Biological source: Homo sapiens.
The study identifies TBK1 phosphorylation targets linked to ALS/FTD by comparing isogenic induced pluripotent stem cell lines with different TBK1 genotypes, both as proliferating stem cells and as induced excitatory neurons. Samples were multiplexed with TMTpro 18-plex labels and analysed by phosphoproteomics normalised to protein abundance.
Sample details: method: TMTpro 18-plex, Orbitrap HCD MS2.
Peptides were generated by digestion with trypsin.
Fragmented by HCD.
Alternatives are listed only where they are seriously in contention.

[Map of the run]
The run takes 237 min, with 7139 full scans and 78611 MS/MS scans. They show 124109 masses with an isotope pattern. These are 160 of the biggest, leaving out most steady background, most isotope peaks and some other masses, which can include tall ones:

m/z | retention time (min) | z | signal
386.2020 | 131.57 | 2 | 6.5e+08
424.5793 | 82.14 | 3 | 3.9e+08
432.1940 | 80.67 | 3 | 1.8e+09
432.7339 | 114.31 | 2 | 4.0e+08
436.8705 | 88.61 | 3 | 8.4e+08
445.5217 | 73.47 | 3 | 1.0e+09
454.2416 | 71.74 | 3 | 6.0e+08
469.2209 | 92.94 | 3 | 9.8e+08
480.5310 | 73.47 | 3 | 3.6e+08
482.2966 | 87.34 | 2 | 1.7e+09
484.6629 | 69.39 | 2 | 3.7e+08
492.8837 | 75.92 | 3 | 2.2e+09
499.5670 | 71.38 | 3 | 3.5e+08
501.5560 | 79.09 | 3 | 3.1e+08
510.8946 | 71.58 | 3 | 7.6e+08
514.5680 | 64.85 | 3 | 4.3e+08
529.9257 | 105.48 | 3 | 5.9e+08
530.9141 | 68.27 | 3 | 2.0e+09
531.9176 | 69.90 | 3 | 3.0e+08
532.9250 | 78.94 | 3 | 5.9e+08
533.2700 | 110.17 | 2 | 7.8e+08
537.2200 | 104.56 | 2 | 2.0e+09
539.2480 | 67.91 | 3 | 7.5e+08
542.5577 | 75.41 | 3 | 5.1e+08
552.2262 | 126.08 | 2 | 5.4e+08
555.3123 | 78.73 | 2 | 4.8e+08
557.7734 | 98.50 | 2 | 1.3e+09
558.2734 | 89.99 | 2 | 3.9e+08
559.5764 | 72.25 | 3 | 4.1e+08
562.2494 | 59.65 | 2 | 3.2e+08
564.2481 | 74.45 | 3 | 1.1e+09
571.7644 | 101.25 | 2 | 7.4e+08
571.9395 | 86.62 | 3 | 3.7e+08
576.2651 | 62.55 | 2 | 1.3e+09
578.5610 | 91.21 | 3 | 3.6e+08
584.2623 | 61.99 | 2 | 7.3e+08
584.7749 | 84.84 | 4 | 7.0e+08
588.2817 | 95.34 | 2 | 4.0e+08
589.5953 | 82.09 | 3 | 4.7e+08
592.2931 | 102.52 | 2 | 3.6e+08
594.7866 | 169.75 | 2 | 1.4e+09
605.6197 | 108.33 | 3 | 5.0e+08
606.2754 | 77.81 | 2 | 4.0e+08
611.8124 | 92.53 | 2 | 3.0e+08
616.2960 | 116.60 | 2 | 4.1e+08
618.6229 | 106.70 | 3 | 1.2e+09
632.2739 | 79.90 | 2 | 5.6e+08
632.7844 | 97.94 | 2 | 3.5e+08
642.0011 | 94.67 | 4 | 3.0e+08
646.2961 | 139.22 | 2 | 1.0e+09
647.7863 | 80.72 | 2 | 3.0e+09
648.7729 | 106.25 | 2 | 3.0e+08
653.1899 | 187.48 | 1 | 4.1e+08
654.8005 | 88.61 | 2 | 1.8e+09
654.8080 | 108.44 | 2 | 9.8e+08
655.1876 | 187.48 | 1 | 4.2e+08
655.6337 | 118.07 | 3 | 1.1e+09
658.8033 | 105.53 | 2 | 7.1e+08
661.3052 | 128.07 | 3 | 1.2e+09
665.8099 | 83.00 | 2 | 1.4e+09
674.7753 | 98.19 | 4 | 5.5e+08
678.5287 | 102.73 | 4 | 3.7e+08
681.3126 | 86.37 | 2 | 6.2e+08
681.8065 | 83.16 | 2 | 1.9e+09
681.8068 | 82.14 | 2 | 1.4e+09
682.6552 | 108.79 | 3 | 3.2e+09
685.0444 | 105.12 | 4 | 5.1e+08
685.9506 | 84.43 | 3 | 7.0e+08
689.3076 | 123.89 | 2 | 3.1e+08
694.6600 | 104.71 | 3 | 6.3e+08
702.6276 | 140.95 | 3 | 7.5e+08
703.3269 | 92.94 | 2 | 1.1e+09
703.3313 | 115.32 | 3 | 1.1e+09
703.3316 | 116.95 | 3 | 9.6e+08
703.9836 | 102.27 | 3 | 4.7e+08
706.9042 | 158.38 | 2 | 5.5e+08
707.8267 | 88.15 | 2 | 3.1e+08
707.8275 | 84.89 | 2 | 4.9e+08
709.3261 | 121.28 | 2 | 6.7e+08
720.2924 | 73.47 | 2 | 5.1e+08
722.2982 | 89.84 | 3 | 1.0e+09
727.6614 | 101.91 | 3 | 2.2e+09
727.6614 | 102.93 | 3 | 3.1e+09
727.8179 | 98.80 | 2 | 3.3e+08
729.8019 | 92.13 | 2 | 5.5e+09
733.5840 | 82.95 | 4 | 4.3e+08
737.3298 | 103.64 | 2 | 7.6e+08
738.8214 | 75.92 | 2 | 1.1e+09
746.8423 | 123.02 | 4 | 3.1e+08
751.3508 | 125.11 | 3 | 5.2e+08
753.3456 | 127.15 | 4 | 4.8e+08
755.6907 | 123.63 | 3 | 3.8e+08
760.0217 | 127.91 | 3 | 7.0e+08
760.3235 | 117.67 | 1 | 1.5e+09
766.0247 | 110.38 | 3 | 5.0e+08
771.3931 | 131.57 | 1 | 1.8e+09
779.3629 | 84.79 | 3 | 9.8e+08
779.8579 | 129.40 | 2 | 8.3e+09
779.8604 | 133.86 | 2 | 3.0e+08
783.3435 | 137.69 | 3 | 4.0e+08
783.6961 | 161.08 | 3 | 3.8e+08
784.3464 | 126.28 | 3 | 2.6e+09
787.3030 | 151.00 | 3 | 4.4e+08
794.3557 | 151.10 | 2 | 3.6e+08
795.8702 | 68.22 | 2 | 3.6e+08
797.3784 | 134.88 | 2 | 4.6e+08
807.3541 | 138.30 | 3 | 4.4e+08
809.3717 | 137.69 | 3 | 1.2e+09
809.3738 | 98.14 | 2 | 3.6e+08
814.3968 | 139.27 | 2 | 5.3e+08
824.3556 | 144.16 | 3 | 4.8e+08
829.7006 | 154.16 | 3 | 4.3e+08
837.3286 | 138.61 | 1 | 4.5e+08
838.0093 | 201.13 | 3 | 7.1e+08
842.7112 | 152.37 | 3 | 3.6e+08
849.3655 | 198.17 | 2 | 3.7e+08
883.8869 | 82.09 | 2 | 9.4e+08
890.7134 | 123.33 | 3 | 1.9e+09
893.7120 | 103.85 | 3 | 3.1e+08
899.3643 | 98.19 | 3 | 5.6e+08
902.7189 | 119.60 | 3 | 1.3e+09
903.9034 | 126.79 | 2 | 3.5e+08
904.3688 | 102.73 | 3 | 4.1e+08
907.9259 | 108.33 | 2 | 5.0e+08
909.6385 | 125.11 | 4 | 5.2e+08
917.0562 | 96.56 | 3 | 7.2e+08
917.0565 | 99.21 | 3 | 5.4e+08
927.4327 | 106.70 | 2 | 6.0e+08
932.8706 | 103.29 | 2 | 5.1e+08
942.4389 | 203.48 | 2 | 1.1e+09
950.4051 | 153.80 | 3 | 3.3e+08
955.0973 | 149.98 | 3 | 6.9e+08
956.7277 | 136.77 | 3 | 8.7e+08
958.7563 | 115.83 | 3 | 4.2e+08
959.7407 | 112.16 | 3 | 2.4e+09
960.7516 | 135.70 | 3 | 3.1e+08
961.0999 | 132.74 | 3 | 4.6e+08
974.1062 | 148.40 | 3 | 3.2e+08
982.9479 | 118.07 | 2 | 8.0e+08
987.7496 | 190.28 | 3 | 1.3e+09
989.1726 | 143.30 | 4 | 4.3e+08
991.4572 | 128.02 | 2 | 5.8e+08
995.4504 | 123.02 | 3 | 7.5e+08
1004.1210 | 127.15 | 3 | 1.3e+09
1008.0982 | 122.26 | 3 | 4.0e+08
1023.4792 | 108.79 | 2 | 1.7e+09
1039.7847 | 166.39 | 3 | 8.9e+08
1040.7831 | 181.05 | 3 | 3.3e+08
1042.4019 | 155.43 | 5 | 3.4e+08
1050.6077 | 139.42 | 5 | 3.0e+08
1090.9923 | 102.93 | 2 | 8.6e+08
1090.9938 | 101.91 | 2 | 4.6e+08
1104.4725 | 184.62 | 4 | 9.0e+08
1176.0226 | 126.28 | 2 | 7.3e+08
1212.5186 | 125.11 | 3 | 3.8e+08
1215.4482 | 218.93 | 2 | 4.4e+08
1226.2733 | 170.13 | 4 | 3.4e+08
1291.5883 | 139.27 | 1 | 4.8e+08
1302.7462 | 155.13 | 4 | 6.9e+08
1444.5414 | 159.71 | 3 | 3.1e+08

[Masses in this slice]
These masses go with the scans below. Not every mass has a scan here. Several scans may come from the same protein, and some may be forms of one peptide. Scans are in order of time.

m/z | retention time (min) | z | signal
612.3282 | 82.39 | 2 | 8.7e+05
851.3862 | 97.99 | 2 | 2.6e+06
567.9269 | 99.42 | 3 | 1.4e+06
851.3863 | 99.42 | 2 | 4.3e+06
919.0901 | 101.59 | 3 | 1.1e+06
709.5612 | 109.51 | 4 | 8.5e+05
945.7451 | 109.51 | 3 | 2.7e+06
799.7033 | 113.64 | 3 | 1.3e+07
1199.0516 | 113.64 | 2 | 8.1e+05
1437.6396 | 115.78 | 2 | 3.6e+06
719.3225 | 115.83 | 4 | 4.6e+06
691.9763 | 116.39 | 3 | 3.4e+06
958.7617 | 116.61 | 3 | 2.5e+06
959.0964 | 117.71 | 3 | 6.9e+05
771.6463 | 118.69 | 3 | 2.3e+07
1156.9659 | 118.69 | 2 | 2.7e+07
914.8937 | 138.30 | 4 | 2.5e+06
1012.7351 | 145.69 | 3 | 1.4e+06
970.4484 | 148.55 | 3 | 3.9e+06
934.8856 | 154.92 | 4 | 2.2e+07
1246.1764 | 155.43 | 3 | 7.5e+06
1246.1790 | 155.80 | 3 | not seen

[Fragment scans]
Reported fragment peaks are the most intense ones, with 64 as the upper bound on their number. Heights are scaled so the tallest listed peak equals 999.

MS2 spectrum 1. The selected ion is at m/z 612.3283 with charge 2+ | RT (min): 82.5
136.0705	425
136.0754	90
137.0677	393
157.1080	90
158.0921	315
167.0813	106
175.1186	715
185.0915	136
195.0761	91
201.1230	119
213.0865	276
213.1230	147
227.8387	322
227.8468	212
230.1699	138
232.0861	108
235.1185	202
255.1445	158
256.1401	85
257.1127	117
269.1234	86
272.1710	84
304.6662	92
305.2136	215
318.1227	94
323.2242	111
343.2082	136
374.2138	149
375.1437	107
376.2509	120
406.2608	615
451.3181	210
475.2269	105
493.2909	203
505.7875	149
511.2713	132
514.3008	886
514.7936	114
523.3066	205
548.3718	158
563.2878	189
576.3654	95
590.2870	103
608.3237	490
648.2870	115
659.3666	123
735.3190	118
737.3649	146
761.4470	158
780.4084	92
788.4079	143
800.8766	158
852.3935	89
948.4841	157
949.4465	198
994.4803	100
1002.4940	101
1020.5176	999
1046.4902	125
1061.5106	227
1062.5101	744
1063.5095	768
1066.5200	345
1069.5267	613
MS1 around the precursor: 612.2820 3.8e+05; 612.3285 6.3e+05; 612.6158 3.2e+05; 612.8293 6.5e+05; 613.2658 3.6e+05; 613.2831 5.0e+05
ID: [+304.2071]-ALSGQAGC[+57.0215]R
Estimated probability: 0.90
Peak annotations: 157.1080 [y1-H2O]; 158.0921 [y1-NH3]; 175.1186 [y1]; 305.2136 [whole tag]; 318.1227 [y2-NH3]; 375.1437 [y3-NH3]; 376.2509 [b1]; 548.3718 [a3]; 576.3654 [b3]; 648.2870 [y6]; 735.3190 [y7]; 761.4470 [b5]

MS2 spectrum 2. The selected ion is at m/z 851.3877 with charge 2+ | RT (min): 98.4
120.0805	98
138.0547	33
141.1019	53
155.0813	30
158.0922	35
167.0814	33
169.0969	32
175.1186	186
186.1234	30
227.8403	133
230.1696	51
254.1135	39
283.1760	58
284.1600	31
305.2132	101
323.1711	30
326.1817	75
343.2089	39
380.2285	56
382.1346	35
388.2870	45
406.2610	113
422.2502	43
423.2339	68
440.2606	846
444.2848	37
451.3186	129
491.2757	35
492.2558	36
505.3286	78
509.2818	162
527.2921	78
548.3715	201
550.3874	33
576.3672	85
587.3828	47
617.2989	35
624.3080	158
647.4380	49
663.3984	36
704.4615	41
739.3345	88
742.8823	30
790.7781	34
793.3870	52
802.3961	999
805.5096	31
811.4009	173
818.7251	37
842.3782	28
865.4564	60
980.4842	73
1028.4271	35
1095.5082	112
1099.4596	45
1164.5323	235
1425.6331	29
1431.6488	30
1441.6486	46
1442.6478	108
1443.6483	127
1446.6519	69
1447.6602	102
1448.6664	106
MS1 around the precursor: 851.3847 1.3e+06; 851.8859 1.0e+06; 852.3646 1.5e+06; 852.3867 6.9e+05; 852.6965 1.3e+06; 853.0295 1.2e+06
ID: [+304.2071]-TVASSDDDS[+79.9663]PPAR
Estimated probability: 0.99
Peak annotations: 141.1019 [int. PA-CO]; 158.0922 [y1-NH3]; 169.0969 [int. PA]; 175.1186 [y1]; 305.2132 [whole tag]; 326.1817 [y3-NH3]; 343.2089 [y3]; 406.2610 [b1]; 422.2502 [y4-H2O]; 423.2339 [y4-NH3]; 440.2606 [y4]; 505.3286 [b2]; 509.2818 [y5-H3PO4]; 548.3715 [a3]; 576.3672 [b3]; 624.3080 [y6-H3PO4]; 663.3984 [b4]; 739.3345 [y7-H3PO4]; 802.3961 [p-H3PO4 2+]; 842.3782 [p-H2O 2+]; 865.4564 [b6]; 980.4842 [b7]; 1028.4271 [y10-H3PO4]; 1095.5082 [b8]; 1099.4596 [y11-H3PO4]; 1164.5323 [b9-H3PO4]

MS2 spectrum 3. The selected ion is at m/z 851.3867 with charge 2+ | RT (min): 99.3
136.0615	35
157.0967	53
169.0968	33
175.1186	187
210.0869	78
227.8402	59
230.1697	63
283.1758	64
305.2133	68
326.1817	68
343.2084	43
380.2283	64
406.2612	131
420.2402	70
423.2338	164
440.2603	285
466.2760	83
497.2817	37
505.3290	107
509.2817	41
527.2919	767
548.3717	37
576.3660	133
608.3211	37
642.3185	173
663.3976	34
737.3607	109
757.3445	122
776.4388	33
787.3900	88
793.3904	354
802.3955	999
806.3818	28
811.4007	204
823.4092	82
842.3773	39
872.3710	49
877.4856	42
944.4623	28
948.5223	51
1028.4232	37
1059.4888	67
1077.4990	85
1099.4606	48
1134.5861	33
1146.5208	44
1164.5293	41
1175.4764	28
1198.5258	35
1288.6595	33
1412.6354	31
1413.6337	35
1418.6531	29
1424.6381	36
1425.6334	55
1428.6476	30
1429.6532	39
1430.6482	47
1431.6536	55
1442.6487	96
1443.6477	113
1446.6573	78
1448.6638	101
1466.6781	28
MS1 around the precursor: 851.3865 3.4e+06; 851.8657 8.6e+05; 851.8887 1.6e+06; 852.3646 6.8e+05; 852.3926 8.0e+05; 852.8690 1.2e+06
Same precursor as scan 2. A modification may sit on another residue here, which would move the fragments between the two sites. The peaks in common include that scan's b1, b2, b3, b4, y1, y3 and y4.
ID: [+304.2071]-TVASS[+79.9663]DDDSPPAR
Estimated probability: 0.95
Peak annotations: 169.0968 [int. PA]; 175.1186 [y1]; 305.2133 [whole tag]; 326.1817 [y3-NH3]; 343.2084 [y3]; 406.2612 [b1]; 423.2338 [y4-NH3]; 440.2603 [y4]; 505.3290 [b2]; 509.2817 [y5-H2O]; 527.2919 [y5]; 548.3717 [a3]; 576.3660 [b3]; 642.3185 [y6]; 663.3976 [b4]; 757.3445 [y7]; 802.3955 [p-H3PO4 2+]; 842.3773 [p-H2O 2+]; 872.3710 [y8]; 1028.4232 [y10-H3PO4]; 1077.4990 [b8-H3PO4]; 1099.4606 [y11-H3PO4]; 1164.5293 [b9-H3PO4]; 1175.4764 [b8]; 1198.5258 [y12-H3PO4]

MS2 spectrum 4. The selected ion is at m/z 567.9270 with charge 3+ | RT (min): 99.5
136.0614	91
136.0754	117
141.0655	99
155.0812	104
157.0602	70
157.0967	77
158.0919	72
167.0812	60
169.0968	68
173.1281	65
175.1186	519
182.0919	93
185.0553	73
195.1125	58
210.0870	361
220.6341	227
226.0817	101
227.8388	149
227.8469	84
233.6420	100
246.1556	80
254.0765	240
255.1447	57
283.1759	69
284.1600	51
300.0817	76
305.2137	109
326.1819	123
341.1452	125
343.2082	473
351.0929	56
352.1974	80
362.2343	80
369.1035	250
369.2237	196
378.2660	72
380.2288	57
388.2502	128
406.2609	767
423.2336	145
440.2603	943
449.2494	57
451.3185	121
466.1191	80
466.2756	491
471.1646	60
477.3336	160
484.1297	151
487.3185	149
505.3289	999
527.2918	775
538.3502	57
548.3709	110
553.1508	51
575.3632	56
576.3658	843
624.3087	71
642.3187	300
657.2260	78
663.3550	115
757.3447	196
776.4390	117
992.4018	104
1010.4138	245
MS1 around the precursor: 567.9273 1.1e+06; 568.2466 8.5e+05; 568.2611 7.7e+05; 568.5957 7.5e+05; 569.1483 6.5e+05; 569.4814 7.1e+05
Same neutral mass as scan 3, in a different charge state and at about the same time. Shared peaks include scan 3's b2, b3, y1, y3, y4, y5, y6 and y7.
ID: [+304.2071]-TVASS[+79.9663]DDDSPPAR
Estimated probability: 0.60
Not ruled out: [+304.2071]-TVAS[+79.9663]SDDDSPPAR (0.40)
Peak annotations for the first candidate: 158.0919 [y1-NH3]; 169.0968 [int. PA]; 175.1186 [y1]; 195.1125 [int. PP]; 220.6341 [y4 2+]; 246.1556 [y2]; 255.1447 [y5-H2O 2+]; 305.2137 [whole tag]; 326.1819 [y3-NH3]; 343.2082 [y3]; 378.2660 [a1]; 406.2609 [b1]; 423.2336 [y4-NH3]; 440.2603 [y4]; 477.3336 [a2]; 487.3185 [b2-H2O]; 505.3289 [b2]; 527.2918 [y5]; 548.3709 [a3]; 576.3658 [b3]; 624.3087 [y6-H2O]; 642.3187 [y6]; 757.3447 [y7]

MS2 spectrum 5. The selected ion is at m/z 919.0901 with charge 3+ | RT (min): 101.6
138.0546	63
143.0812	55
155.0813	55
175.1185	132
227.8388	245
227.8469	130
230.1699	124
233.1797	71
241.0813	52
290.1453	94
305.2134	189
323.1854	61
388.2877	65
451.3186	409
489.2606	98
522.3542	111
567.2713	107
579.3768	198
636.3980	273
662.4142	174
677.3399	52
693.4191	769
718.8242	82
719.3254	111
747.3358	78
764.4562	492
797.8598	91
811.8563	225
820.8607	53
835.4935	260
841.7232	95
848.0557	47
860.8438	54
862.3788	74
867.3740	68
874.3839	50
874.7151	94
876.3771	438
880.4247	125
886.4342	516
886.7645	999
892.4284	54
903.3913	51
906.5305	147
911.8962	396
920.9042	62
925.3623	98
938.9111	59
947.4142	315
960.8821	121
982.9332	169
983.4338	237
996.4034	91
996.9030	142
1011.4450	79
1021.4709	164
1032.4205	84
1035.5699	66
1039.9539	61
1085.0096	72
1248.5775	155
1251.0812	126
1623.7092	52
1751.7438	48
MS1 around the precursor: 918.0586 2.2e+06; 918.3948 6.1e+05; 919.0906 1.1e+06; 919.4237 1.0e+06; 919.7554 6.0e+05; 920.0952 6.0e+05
ID: [+304.2071]-S[+79.9663]DREETESSEGEEAAAGGGAK[+304.2071]
Estimated probability: 0.90
Not ruled out: [+304.2071]-SDREET[+79.9663]ESSEGEEAAAGGGAK[+304.2071] (0.05)
Peak annotations for the first candidate: 143.0812 [int. AA]; 305.2134 [whole tag]; 323.1854 [b3-H3PO4 2+]; 451.3186 [y1]; 489.2606 [b2-H3PO4]; 522.3542 [y2]; 567.2713 [b7-H3PO4 2+]; 579.3768 [y3]; 636.3980 [y4]; 693.4191 [y5]; 718.8242 [b10-H3PO4 2+]; 719.3254 [b10-H3PO4 2+ isotope]; 747.3358 [b11-H3PO4 2+]; 764.4562 [y6]; 811.8563 [b12-H3PO4 2+]; 835.4935 [y7]; 860.8438 [b12 2+]; 876.3771 [b13-H3PO4 2+]; 886.4342 [p-H3PO4 3+]; 886.7645 [p-H3PO4 3+ isotope]; 906.5305 [y8]; 911.8962 [b14-H3PO4 2+]; 925.3623 [b13 2+]; 947.4142 [b15-H3PO4 2+]; 960.8821 [b14 2+]; 982.9332 [b16-H3PO4 2+]; 983.4338 [b16-H3PO4 2+ isotope]; 996.4034 [b15 2+]; 996.9030 [b15 2+ isotope]; 1011.4450 [b17-H3PO4 2+]; 1035.5699 [y9]; 1039.9539 [b18-H3PO4 2+]; 1085.0096 [y19 2+]; 1751.7438 [b13-H3PO4]

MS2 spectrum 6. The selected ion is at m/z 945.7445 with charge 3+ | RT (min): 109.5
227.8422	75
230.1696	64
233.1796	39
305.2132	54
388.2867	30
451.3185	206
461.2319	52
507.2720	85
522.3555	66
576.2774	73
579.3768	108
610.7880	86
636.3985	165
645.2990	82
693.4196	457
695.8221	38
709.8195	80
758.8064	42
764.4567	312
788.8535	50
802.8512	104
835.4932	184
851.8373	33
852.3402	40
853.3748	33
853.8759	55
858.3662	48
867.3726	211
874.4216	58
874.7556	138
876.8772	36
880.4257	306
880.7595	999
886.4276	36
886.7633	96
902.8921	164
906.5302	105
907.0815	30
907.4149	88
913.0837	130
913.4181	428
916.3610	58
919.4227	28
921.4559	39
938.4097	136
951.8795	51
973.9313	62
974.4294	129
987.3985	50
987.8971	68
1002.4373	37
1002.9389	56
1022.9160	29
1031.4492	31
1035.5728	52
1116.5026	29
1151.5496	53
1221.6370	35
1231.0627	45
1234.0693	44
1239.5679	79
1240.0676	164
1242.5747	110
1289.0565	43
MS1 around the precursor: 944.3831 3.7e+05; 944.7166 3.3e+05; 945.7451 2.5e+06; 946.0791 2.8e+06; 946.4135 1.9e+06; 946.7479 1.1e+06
Relative to scan 5, this peptide measures about 79.96 Da heavier. Shared peaks include that scan's y2, y3, y4, y5, y6, y7, y8 and y9.
ID: [+304.2071]-SDREETES[+79.9663]S[+79.9663]EGEEAAAGGGAK[+304.2071]
Estimated probability: 0.99
Peak annotations: 305.2132 [whole tag]; 451.3185 [y1]; 461.2319 [b5 2+]; 507.2720 [b2]; 522.3555 [y2]; 576.2774 [b7 2+]; 579.3768 [y3]; 610.7880 [b8-H3PO4 2+]; 636.3985 [y4]; 693.4196 [y5]; 758.8064 [b10-H3PO4 2+]; 764.4567 [y6]; 835.4932 [y7]; 851.8373 [b12-H3PO4 2+]; 852.3402 [b12-H3PO4 2+ isotope]; 858.3662 [y15-H3PO4 2+]; 906.5302 [y8]; 913.0837 [p-H3PO4 3+]; 916.3610 [b13-H3PO4 2+]; 921.4559 [b5]; 951.8795 [b14-H3PO4 2+]; 987.3985 [b15-H3PO4 2+]; 987.8971 [b15-H3PO4 2+ isotope]; 1022.9160 [b16-H3PO4 2+]; 1035.5728 [y9]; 1151.5496 [b7]; 1221.6370 [y11]

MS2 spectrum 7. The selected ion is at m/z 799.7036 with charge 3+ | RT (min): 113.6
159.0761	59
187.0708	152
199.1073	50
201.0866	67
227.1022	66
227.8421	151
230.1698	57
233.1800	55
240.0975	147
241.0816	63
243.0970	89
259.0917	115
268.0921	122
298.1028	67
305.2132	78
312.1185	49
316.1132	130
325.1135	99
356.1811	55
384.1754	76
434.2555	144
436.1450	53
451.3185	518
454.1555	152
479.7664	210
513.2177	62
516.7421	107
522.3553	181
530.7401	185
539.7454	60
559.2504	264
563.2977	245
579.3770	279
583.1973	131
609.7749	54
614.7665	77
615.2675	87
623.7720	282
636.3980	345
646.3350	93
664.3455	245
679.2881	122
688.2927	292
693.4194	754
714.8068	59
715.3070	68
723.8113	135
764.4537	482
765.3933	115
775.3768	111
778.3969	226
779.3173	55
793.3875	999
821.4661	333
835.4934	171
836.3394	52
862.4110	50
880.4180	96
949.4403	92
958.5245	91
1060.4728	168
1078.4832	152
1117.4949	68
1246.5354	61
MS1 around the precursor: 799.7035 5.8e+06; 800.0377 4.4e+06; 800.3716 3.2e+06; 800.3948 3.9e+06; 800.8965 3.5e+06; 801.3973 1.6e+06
Compared with scan 5, this peptide measures about 358.16 Da lighter. The peaks in common include that scan's y1, y2, y3, y4, y5, y6 and y7.
ID: [+304.2071]-EETESS[+79.9663]EGEEAAAGGGAK[+304.2071]
Estimated probability: 0.95
Peak annotations: 159.0761 [int. EG-CO]; 187.0708 [int. EG]; 201.0866 [int. EA]; 241.0816 [int. EE-H2O]; 259.0917 [int. EE]; 298.1028 [int. EGE-H2O]; 305.2132 [whole tag]; 316.1132 [int. EGE]; 434.2555 [b1]; 451.3185 [y1]; 522.3553 [y2]; 563.2977 [b2]; 579.3770 [y3]; 636.3980 [y4]; 646.3350 [b3-H2O]; 664.3455 [b3]; 693.4194 [y5]; 764.4537 [y6]; 765.3933 [a4]; 775.3768 [b4-H2O]; 793.3875 [b4]; 835.4934 [y7]; 862.4110 [b5-H2O]; 880.4180 [b5]; 949.4403 [b6-H3PO4]; 1078.4832 [b7-H3PO4]

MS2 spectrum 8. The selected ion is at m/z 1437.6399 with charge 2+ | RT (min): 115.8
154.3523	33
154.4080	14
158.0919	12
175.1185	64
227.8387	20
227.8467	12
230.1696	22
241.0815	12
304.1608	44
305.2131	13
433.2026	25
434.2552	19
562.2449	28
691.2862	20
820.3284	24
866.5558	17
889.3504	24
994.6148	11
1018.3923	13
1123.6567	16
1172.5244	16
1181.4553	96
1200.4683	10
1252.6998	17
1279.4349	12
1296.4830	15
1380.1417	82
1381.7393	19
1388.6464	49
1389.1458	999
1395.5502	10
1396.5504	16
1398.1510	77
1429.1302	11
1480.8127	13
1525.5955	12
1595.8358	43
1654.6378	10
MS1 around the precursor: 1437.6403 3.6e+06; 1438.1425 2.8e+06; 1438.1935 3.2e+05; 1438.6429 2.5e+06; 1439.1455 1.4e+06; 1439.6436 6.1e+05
ID: [+304.2071]-EK[+304.2071]QEEEVDYES[+79.9663]EEEEER
Estimated probability: 0.99
Peak annotations: 158.0919 [y1-NH3]; 175.1185 [y1]; 304.1608 [y2]; 305.2131 [whole tag]; 433.2026 [y3]; 434.2552 [b1]; 562.2449 [y4]; 691.2862 [y5]; 820.3284 [y6]; 866.5558 [b2]; 889.3504 [y7-H3PO4]; 994.6148 [b3]; 1018.3923 [y8-H3PO4]; 1123.6567 [b4]; 1181.4553 [y9-H3PO4]; 1252.6998 [b5]; 1279.4349 [y9]; 1296.4830 [y10-H3PO4]; 1381.7393 [b6]; 1388.6464 [p-H3PO4 2+]; 1395.5502 [y11-H3PO4]; 1396.5504 [y11-H3PO4 isotope]; 1429.1302 [p-NH3 2+]; 1480.8127 [b7]; 1595.8358 [b8]

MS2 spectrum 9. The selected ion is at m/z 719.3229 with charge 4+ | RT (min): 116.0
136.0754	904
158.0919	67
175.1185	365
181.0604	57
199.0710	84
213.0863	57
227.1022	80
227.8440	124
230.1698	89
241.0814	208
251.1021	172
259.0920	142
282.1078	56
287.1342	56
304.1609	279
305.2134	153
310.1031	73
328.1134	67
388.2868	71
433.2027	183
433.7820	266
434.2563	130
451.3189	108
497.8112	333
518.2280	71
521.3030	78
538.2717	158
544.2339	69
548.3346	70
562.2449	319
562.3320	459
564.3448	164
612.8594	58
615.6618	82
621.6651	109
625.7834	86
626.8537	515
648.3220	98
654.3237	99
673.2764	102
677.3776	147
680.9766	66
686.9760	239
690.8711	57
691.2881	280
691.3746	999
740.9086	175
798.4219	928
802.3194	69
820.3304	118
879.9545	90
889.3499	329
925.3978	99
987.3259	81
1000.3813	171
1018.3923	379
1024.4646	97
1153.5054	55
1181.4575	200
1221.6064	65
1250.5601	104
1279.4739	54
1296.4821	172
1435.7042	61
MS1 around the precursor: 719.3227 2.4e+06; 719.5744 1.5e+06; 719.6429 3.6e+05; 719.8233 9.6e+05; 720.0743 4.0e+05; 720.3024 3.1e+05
The same neutral mass as scan 8, in a different charge state and at about the same time. Recurring here: that scan's b1, y1, y2, y3, y4, y5 and y6.
ID: [+304.2071]-EK[+304.2071]QEEEVDYES[+79.9663]EEEEER
Estimated probability: 0.99
Peak annotations: 136.0754 [imm(Y)]; 158.0919 [y1-NH3]; 175.1185 [y1]; 241.0814 [int. EE-H2O]; 259.0920 [int. EE]; 287.1342 [y2-NH3]; 304.1609 [y2]; 305.2134 [whole tag]; 433.2027 [y3]; 433.7820 [b2 2+]; 434.2563 [b1]; 497.8112 [b3 2+]; 544.2339 [y4-H2O]; 562.2449 [y4]; 562.3320 [b4 2+]; 626.8537 [b5 2+]; 673.2764 [y5-H2O]; 691.2881 [y5]; 691.3746 [b6 2+]; 740.9086 [b7 2+]; 798.4219 [b8 2+]; 802.3194 [y6-H2O]; 820.3304 [y6]; 879.9545 [b9 2+]; 889.3499 [y7-H3PO4]; 987.3259 [y7]; 1018.3923 [y8-H3PO4]; 1181.4575 [y9-H3PO4]; 1296.4821 [y10-H3PO4]

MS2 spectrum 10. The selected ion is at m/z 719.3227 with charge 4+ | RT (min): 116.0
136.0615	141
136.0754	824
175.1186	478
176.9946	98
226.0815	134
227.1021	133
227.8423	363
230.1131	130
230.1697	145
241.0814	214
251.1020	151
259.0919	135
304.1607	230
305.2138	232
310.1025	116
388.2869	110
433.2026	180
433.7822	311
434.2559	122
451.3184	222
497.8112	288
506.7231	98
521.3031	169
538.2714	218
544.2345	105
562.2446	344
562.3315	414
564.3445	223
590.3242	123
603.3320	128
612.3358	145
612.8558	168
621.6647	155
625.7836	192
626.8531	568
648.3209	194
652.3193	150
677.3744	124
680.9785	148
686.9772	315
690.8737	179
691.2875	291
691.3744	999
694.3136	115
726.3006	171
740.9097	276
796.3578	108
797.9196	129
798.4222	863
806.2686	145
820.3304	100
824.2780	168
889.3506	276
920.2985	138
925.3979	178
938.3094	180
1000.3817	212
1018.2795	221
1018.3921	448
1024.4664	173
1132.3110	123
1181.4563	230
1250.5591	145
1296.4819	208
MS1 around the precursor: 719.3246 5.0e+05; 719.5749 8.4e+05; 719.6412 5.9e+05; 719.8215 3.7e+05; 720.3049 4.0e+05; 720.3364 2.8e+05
Same precursor as scan 9 and at about the same time. Recurring here: scan 9's b7 2+, b8 2+, y1, y2, y3, y4, y5 and y6.
ID: [+304.2071]-EK[+304.2071]QEEEVDYES[+79.9663]EEEEER
Estimated probability: 0.99
Peak annotations: 136.0754 [imm(Y)]; 175.1186 [y1]; 241.0814 [int. EE-H2O]; 259.0919 [int. EE]; 304.1607 [y2]; 305.2138 [whole tag]; 433.2026 [y3]; 433.7822 [b2 2+]; 434.2559 [b1]; 497.8112 [b3 2+]; 544.2345 [y4-H2O]; 562.2446 [y4]; 562.3315 [b4 2+]; 626.8531 [b5 2+]; 691.2875 [y5]; 691.3744 [b6 2+]; 740.9097 [b7 2+]; 798.4222 [b8 2+]; 820.3304 [y6]; 889.3506 [y7-H3PO4]; 1018.3921 [y8-H3PO4]; 1181.4563 [y9-H3PO4]; 1296.4819 [y10-H3PO4]

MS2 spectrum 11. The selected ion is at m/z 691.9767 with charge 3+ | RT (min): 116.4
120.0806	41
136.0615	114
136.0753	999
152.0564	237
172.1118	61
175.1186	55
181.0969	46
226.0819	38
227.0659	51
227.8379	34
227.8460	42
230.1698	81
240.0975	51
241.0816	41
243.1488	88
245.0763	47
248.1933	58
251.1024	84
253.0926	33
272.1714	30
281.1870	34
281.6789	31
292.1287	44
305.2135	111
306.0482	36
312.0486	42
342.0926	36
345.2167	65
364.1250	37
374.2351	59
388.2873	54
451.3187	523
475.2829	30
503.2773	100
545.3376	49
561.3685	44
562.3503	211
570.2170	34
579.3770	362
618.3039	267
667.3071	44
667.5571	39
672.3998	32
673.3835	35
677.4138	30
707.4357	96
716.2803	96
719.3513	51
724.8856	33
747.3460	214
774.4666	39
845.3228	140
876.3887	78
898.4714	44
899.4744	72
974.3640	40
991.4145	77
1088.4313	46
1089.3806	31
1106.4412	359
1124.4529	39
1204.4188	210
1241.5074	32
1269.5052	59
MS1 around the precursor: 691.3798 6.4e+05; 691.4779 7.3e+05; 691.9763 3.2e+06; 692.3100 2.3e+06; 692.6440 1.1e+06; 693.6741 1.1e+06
ID: [+304.2071]-S[+79.9663]EDEEDDYQQK[+304.2071]
Estimated probability: 0.99
Peak annotations: 136.0753 [imm(Y)]; 227.0659 [int. ED-H2O]; 245.0763 [int. ED]; 281.6789 [y2-NH3 2+]; 292.1287 [int. YQ]; 305.2135 [whole tag]; 451.3187 [y1]; 503.2773 [b2-H3PO4]; 561.3685 [y2-H2O]; 562.3503 [y2-NH3]; 579.3770 [y2]; 618.3039 [b3-H3PO4]; 707.4357 [y3]; 716.2803 [b3]; 747.3460 [b4-H3PO4]; 845.3228 [b4]; 876.3887 [b5-H3PO4]; 974.3640 [b5]; 991.4145 [b6-H3PO4]; 1106.4412 [b7-H3PO4]; 1204.4188 [b7]; 1269.5052 [b8-H3PO4]

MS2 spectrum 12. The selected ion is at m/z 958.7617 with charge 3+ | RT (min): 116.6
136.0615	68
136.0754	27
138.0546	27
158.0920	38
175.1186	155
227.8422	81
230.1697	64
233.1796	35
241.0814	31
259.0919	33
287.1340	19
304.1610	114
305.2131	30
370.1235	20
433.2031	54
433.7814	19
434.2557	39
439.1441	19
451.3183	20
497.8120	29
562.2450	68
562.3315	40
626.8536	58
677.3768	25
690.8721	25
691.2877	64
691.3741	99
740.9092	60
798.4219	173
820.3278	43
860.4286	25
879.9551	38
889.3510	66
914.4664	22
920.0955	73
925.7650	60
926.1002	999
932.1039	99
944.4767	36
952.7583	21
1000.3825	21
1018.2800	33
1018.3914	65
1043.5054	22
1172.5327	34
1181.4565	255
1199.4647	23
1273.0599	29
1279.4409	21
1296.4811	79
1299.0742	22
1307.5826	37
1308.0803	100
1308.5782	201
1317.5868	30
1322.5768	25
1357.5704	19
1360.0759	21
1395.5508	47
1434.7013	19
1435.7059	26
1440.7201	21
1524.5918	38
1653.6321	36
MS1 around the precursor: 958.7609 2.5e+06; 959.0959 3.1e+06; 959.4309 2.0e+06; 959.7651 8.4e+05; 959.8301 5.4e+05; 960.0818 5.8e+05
Same neutral mass as scan 9, in a different charge state. The peaks in common include scan 9's b8 2+, b9 2+, y1, y2, y3, y4, y5 and y6.
ID: [+304.2071]-EK[+304.2071]QEEEVDYES[+79.9663]EEEEER
Estimated probability: 0.99
Peak annotations: 136.0754 [imm(Y)]; 158.0920 [y1-NH3]; 175.1186 [y1]; 241.0814 [int. EE-H2O]; 259.0919 [int. EE]; 287.1340 [y2-NH3]; 304.1610 [y2]; 305.2131 [whole tag]; 433.2031 [y3]; 433.7814 [b2 2+]; 434.2557 [b1]; 497.8120 [b3 2+]; 562.2450 [y4]; 562.3315 [b4 2+]; 626.8536 [b5 2+]; 691.2877 [y5]; 691.3741 [b6 2+]; 740.9092 [b7 2+]; 798.4219 [b8 2+]; 820.3278 [y6]; 879.9551 [b9 2+]; 889.3510 [y7-H3PO4]; 926.1002 [p-H3PO4 3+]; 944.4767 [b10 2+]; 952.7583 [p-H2O 3+]; 1018.3914 [y8-H3PO4]; 1043.5054 [b12-H3PO4 2+]; 1181.4565 [y9-H3PO4]; 1279.4409 [y9]; 1296.4811 [y10-H3PO4]; 1395.5508 [y11-H3PO4]; 1524.5918 [y12-H3PO4]; 1653.6321 [y13-H3PO4]

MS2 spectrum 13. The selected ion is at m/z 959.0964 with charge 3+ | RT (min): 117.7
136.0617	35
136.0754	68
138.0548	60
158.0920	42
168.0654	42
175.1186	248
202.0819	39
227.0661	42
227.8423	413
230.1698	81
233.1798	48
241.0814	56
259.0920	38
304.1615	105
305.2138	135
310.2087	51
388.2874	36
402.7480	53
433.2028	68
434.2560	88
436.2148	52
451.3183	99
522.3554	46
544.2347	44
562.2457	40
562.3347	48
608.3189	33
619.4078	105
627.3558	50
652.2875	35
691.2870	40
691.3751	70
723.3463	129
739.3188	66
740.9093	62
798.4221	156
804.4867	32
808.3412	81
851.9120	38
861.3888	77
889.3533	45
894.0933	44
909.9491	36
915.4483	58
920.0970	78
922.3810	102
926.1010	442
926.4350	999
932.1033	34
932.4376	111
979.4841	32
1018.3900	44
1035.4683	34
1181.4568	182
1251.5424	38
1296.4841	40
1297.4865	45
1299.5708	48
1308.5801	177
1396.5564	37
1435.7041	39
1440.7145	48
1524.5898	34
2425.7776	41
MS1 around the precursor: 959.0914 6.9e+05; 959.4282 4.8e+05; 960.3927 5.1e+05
ID: [+304.2071]-EK[+304.2071]QEEEVDYES[+79.9663]EEEEER selected as M+1
Estimated probability: 0.99
Peak annotations: 136.0754 [imm(Y)]; 158.0920 [y1-NH3]; 175.1186 [y1]; 304.1615 [y2]; 305.2138 [whole tag]; 433.2028 [y3]; 434.2560 [b1]; 544.2347 [y4-H2O]; 562.2457 [y4]; 562.3347 [b4 2+]; 691.2870 [y5]; 691.3751 [b6 2+]; 740.9093 [b7 2+]; 798.4221 [b8 2+]; 889.3533 [y7-H3PO4]; 926.1010 [p-H3PO4 3+]; 926.4350 [p-H3PO4 3+ isotope]; 1018.3900 [y8-H3PO4]; 1181.4568 [y9-H3PO4]; 1296.4841 [y10-H3PO4]; 1297.4865 [y10-H3PO4 isotope]; 1524.5898 [y12-H3PO4]

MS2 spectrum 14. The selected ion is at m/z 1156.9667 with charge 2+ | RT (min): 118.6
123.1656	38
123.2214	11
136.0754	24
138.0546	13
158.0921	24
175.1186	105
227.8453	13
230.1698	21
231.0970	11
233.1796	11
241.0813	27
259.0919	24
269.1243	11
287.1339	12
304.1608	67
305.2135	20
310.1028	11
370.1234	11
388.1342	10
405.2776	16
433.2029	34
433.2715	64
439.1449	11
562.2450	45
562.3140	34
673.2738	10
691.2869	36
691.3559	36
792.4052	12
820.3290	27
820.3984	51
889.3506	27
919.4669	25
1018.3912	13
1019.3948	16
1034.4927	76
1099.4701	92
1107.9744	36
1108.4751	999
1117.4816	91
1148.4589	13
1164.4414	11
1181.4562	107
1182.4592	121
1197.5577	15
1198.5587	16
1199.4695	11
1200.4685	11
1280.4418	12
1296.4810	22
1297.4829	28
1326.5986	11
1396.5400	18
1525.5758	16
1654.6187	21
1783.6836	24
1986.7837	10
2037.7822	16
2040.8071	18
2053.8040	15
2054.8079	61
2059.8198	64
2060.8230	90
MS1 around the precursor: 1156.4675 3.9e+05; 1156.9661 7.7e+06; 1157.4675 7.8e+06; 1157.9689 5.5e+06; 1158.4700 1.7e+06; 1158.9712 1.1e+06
Compared with scan 10, this peptide measures about 561.34 Da lighter. Shared peaks include scan 10's y1, y2, y3, y4, y5 and y6.
ID: [+304.2071]-QEEEVDYES[+79.9663]EEEEER
Estimated probability: 0.99
Peak annotations: 136.0754 [imm(Y)]; 158.0921 [y1-NH3]; 175.1186 [y1]; 287.1339 [y2-NH3]; 304.1608 [y2]; 305.2135 [whole tag]; 370.1234 [int. EEE-H2O]; 388.1342 [int. EEE]; 405.2776 [a1]; 433.2029 [y3]; 433.2715 [b1]; 562.2450 [y4]; 562.3140 [b2]; 673.2738 [y5-H2O]; 691.2869 [y5]; 691.3559 [b3]; 792.4052 [a4]; 820.3290 [y6]; 820.3984 [b4]; 889.3506 [y7-H3PO4]; 919.4669 [b5]; 1018.3912 [y8-H3PO4]; 1019.3948 [y8-H3PO4 isotope]; 1034.4927 [b6]; 1107.9744 [p-H3PO4 2+]; 1148.4589 [p-NH3 2+]; 1181.4562 [y9-H3PO4]; 1182.4592 [y9-H3PO4 isotope]; 1197.5577 [b7]; 1198.5587 [b7 isotope]; 1296.4810 [y10-H3PO4]; 1297.4829 [y10-H3PO4 isotope]; 1326.5986 [b8]

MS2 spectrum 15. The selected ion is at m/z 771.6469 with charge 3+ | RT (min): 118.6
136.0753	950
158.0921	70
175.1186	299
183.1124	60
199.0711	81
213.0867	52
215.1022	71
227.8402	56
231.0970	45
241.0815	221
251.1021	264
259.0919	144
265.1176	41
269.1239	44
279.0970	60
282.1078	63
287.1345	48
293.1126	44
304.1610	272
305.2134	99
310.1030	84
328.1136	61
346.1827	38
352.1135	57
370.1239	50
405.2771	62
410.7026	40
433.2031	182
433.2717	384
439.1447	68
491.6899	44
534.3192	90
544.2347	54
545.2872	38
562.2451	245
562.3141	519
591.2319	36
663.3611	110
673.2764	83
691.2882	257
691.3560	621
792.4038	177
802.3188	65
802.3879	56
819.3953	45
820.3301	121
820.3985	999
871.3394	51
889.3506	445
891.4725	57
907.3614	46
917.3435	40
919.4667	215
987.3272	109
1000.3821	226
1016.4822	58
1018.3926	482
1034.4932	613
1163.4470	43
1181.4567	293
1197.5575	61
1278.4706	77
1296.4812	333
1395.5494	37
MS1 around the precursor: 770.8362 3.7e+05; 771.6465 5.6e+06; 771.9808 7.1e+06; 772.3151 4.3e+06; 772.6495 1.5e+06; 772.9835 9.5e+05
The same neutral mass as scan 14, in a different charge state and at about the same time. The peaks in common include scan 14's b6, b7, y1, y2, y3, y4, y5 and y6.
ID: [+304.2071]-QEEEVDYES[+79.9663]EEEEER
Estimated probability: 0.99
Peak annotations: 136.0753 [imm(Y)]; 158.0921 [y1-NH3]; 175.1186 [y1]; 215.1022 [int. VD]; 231.0970 [int. EE-CO]; 241.0815 [int. EE-H2O]; 251.1021 [int. DY-CO]; 259.0919 [int. EE]; 265.1176 [int. YE-CO]; 279.0970 [int. DY]; 287.1345 [y2-NH3]; 293.1126 [int. YE]; 304.1610 [y2]; 305.2134 [whole tag]; 405.2771 [a1]; 433.2031 [y3]; 433.2717 [b1]; 534.3192 [a2]; 544.2347 [y4-H2O]; 545.2872 [b2-NH3]; 562.2451 [y4]; 562.3141 [b2]; 591.2319 [y9-H3PO4 2+]; 663.3611 [a3]; 673.2764 [y5-H2O]; 691.2882 [y5]; 691.3560 [b3]; 792.4038 [a4]; 802.3188 [y6-H2O]; 802.3879 [b4-H2O]; 820.3301 [y6]; 820.3985 [b4]; 889.3506 [y7-H3PO4]; 891.4725 [a5]; 919.4667 [b5]; 987.3272 [y7]; 1016.4822 [b6-H2O]; 1018.3926 [y8-H3PO4]; 1034.4932 [b6]; 1181.4567 [y9-H3PO4]; 1197.5575 [b7]; 1296.4812 [y10-H3PO4]; 1395.5494 [y11-H3PO4]

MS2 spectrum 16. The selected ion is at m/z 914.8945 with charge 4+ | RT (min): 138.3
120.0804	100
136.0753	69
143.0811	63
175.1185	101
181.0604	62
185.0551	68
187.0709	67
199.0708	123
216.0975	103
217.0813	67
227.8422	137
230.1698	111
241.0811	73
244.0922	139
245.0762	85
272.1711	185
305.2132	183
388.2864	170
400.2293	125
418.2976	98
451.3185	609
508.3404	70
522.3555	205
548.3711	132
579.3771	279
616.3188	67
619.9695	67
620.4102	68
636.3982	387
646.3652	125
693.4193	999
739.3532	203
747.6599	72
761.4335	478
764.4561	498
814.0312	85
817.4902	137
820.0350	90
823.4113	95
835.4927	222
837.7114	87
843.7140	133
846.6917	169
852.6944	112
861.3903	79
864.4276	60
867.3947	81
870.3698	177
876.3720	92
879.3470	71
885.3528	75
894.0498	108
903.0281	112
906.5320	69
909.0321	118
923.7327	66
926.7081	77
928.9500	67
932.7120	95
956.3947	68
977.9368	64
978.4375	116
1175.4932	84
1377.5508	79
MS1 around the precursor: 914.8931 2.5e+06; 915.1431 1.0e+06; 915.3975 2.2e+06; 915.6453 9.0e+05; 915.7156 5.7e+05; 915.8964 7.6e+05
ID: [+304.2071]-LVEDERS[+79.9663]DREET[+79.9663]ESS[+79.9663]EGEEAAAGGGAK[+304.2071]
Estimated probability: 0.30
Not ruled out: [+304.2071]-LVEDERS[+79.9663]DREET[+79.9663]ES[+79.9663]SEGEEAAAGGGAK[+304.2071] (0.30)
Peak annotations for the first candidate: 143.0811 [int. AA]; 187.0709 [int. EG]; 199.0708 [int. ES-H2O]; 217.0813 [int. ES]; 245.0762 [int. ED]; 305.2132 [whole tag]; 418.2976 [b1]; 451.3185 [y1]; 522.3555 [y2]; 579.3771 [y3]; 636.3982 [y4]; 693.4193 [y5]; 761.4335 [b4]; 764.4561 [y6]; 835.4927 [y7]; 906.5320 [y8]; 977.9368 [b13-H3PO4 2+]; 978.4375 [b13-H3PO4 2+ isotope]

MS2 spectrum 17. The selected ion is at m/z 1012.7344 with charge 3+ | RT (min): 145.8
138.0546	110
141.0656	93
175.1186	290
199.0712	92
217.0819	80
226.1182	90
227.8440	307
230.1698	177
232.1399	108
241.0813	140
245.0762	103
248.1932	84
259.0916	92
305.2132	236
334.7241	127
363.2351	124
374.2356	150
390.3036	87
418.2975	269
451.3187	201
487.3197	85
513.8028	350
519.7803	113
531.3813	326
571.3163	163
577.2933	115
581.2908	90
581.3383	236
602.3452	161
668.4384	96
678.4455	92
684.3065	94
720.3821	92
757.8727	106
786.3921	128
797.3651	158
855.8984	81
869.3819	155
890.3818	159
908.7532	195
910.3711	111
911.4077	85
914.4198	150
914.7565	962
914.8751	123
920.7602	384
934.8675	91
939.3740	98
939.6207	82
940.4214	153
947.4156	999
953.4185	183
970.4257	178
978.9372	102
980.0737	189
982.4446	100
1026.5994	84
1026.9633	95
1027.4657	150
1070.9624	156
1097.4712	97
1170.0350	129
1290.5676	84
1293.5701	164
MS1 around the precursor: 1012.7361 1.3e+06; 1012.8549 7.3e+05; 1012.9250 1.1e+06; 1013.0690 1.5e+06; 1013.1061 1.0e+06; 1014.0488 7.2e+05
ID: [+304.2071]-S[+79.9663]LDS[+79.9663]DES[+79.9663]EDEEDDYQQK[+304.2071]R
Estimated probability: 0.90
Peak annotations: 175.1186 [y1]; 305.2132 [whole tag]; 487.3197 [b2-H3PO4]; 513.8028 [y5 2+]; 571.3163 [y6 2+]; 602.3452 [b3-H3PO4]; 757.8727 [y9 2+]; 914.4198 [y12-H3PO4 2+]; 978.9372 [y13-H3PO4 2+]; 980.0737 [p-H3PO4 3+]; 1026.5994 [y5]

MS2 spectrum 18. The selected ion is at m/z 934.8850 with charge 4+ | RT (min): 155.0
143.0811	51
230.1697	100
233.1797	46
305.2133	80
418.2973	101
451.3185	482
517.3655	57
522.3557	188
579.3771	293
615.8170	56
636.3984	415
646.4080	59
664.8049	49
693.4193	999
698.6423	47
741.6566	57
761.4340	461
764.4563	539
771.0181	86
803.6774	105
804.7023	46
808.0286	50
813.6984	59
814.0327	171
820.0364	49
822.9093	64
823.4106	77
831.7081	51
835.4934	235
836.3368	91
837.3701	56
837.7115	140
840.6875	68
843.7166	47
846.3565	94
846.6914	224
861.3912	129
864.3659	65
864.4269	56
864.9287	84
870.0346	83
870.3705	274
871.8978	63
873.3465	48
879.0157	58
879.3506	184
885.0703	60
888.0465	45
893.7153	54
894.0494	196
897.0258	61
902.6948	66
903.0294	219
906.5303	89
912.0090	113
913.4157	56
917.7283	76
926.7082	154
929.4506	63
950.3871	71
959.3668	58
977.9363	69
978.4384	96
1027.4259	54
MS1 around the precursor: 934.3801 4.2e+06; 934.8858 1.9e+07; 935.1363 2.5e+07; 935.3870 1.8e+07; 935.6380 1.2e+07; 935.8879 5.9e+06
Against scan 6, the neutral mass is about 901.30 Da heavier. Recurring here: that scan's y1, y2, y3, y4, y5, y6, y7 and y8.
ID: [+304.2071]-LVEDERS[+79.9663]DREET[+79.9663]ES[+79.9663]S[+79.9663]EGEEAAAGGGAK[+304.2071]
Estimated probability: 0.90
Peak annotations: 143.0811 [int. AA]; 305.2133 [whole tag]; 418.2973 [b1]; 451.3185 [y1]; 517.3655 [b2]; 522.3557 [y2]; 579.3771 [y3]; 615.8170 [b8-H3PO4 2+]; 636.3984 [y4]; 646.4080 [b3]; 664.8049 [b8 2+]; 693.4193 [y5]; 761.4340 [b4]; 764.4563 [y6]; 822.9093 [b11-H3PO4 2+]; 823.4106 [b11-H3PO4 2+ isotope]; 835.4934 [y7]; 871.8978 [b11 2+]; 906.5303 [y8]; 913.4157 [b12-H3PO4 2+]; 977.9363 [b13-H3PO4 2+]; 978.4384 [b13-H3PO4 2+ isotope]

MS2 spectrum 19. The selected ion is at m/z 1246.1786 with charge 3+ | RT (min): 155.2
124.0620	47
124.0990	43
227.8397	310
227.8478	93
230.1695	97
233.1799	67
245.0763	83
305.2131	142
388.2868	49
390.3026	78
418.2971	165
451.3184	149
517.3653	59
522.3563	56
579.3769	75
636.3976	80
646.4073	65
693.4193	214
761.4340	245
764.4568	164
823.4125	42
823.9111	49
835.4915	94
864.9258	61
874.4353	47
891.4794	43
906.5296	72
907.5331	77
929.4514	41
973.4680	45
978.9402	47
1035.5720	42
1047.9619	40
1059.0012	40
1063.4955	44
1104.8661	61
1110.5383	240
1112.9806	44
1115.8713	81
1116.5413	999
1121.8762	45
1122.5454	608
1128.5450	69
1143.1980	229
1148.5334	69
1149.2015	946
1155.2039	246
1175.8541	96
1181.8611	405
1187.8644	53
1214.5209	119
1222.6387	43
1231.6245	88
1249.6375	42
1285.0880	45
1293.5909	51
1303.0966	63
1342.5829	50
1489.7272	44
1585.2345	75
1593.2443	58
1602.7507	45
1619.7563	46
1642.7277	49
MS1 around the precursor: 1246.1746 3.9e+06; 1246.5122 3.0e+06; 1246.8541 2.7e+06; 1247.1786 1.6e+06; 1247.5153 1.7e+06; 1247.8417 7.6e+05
Same neutral mass as scan 18, at another charge and at about the same time. Recurring here: that scan's y1, y2, y3, y4, y5, y6, y7 and y8.
ID: [+304.2071]-LVEDERS[+79.9663]DREET[+79.9663]ES[+79.9663]S[+79.9663]EGEEAAAGGGAK[+304.2071]
Estimated probability: 0.80
Peak annotations: 305.2131 [whole tag]; 390.3026 [a1]; 418.2971 [b1]; 451.3184 [y1]; 517.3653 [b2]; 522.3563 [y2]; 579.3769 [y3]; 636.3976 [y4]; 646.4073 [b3]; 693.4193 [y5]; 761.4340 [b4]; 764.4568 [y6]; 835.4915 [y7]; 906.5296 [y8]; 907.5331 [y8 isotope]; 1035.5720 [y9]

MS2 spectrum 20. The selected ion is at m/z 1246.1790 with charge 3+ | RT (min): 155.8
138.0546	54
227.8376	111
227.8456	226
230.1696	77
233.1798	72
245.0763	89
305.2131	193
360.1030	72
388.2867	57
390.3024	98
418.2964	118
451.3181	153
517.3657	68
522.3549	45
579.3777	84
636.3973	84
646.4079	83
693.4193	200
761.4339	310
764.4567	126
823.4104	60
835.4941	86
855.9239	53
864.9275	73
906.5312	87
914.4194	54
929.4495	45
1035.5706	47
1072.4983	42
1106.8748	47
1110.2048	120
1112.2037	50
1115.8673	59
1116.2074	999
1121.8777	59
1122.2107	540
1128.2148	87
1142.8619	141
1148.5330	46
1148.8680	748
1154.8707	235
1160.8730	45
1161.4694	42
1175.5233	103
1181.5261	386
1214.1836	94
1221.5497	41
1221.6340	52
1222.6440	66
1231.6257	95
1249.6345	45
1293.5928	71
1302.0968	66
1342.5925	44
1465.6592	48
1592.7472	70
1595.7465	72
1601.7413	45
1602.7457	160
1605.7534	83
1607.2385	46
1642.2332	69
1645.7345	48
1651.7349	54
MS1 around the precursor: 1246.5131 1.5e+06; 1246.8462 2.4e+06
The same neutral mass as scan 18, in a different charge state. Shared peaks include that scan's y1, y2, y3, y4, y5, y6, y7 and y8.
ID: [+304.2071]-LVEDERS[+79.9663]DREET[+79.9663]ES[+79.9663]S[+79.9663]EGEEAAAGGGAK[+304.2071]
Estimated probability: 0.85
Peak annotations: 305.2131 [whole tag]; 390.3024 [a1]; 418.2964 [b1]; 451.3181 [y1]; 517.3657 [b2]; 522.3549 [y2]; 579.3777 [y3]; 636.3973 [y4]; 646.4079 [b3]; 693.4193 [y5]; 761.4339 [b4]; 764.4567 [y6]; 835.4941 [y7]; 906.5312 [y8]; 1035.5706 [y9]; 1221.6340 [y11]; 1222.6440 [y11 isotope]; 1595.7465 [b10-H2O]

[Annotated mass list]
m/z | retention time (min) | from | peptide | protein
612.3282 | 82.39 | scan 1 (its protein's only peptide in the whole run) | [+304.2071]-ALSGQAGC[+57.0215]R | LRRC41 (rests on one peptide)
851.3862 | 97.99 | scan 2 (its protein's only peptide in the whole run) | [+304.2071]-TVASSDDDS[+79.9663]PPAR | BCL9 (rests on one peptide)
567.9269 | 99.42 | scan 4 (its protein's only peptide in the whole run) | [+304.2071]-TVASS[+79.9663]DDDSPPAR (site uncertain) | BCL9 (rests on one peptide)
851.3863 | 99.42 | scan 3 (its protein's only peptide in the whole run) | [+304.2071]-TVASS[+79.9663]DDDSPPAR | BCL9 (rests on one peptide)
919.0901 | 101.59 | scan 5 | [+304.2071]-S[+79.9663]DREETESSEGEEAAAGGGAK[+304.2071] (site uncertain) | CERS2
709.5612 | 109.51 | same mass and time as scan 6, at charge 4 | [+304.2071]-SDREETES[+79.9663]S[+79.9663]EGEEAAAGGGAK[+304.2071] | CERS2
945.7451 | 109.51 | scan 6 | [+304.2071]-SDREETES[+79.9663]S[+79.9663]EGEEAAAGGGAK[+304.2071] | CERS2
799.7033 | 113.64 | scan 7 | [+304.2071]-EETESS[+79.9663]EGEEAAAGGGAK[+304.2071] | CERS2
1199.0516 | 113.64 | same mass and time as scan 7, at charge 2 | [+304.2071]-EETESS[+79.9663]EGEEAAAGGGAK[+304.2071] | CERS2
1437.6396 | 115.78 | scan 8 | [+304.2071]-EK[+304.2071]QEEEVDYES[+79.9663]EEEEER | POLR1A
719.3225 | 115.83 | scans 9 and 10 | [+304.2071]-EK[+304.2071]QEEEVDYES[+79.9663]EEEEER | POLR1A
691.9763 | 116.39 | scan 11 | [+304.2071]-S[+79.9663]EDEEDDYQQK[+304.2071] | PDAP1
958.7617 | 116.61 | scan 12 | [+304.2071]-EK[+304.2071]QEEEVDYES[+79.9663]EEEEER | POLR1A
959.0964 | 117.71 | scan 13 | [+304.2071]-EK[+304.2071]QEEEVDYES[+79.9663]EEEEER selected as M+1 | POLR1A
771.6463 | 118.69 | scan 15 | [+304.2071]-QEEEVDYES[+79.9663]EEEEER | POLR1A
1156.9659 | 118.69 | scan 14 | [+304.2071]-QEEEVDYES[+79.9663]EEEEER | POLR1A
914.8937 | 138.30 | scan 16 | [+304.2071]-LVEDERS[+79.9663]DREET[+79.9663]ESS[+79.9663]EGEEAAAGGGAK[+304.2071] (only a guess) | CERS2, if the peptide is right
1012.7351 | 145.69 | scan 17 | [+304.2071]-S[+79.9663]LDS[+79.9663]DES[+79.9663]EDEEDDYQQK[+304.2071]R | PDAP1
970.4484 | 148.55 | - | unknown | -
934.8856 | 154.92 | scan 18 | [+304.2071]-LVEDERS[+79.9663]DREET[+79.9663]ES[+79.9663]S[+79.9663]EGEEAAAGGGAK[+304.2071] | CERS2
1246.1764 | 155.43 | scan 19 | [+304.2071]-LVEDERS[+79.9663]DREET[+79.9663]ES[+79.9663]S[+79.9663]EGEEAAAGGGAK[+304.2071] (uncertain) | CERS2, if the peptide is right
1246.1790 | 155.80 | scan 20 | [+304.2071]-LVEDERS[+79.9663]DREET[+79.9663]ES[+79.9663]S[+79.9663]EGEEAAAGGGAK[+304.2071] | CERS2

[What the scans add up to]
- Scans 5, 6, 7, 18 and 20: 3 peptides of Ceramide synthase 2 (CERS2, Q96G23). These scans cover residues 335-361 of its 380 residues. Scans 16 and 19 may belong here too.
- Scans 8, 9, 10, 12, 13, 14 and 15: 2 peptides of DNA-directed RNA polymerase I subunit RPA1 (POLR1A, O95602). These scans cover residues 1419-1435 of its 1720 residues.
- Scans 11 and 17: 2 peptides of 28 kDa heat- and acid-stable phosphoprotein (PDAP1, Q13442). These scans cover residues 57-74 of its 181 residues.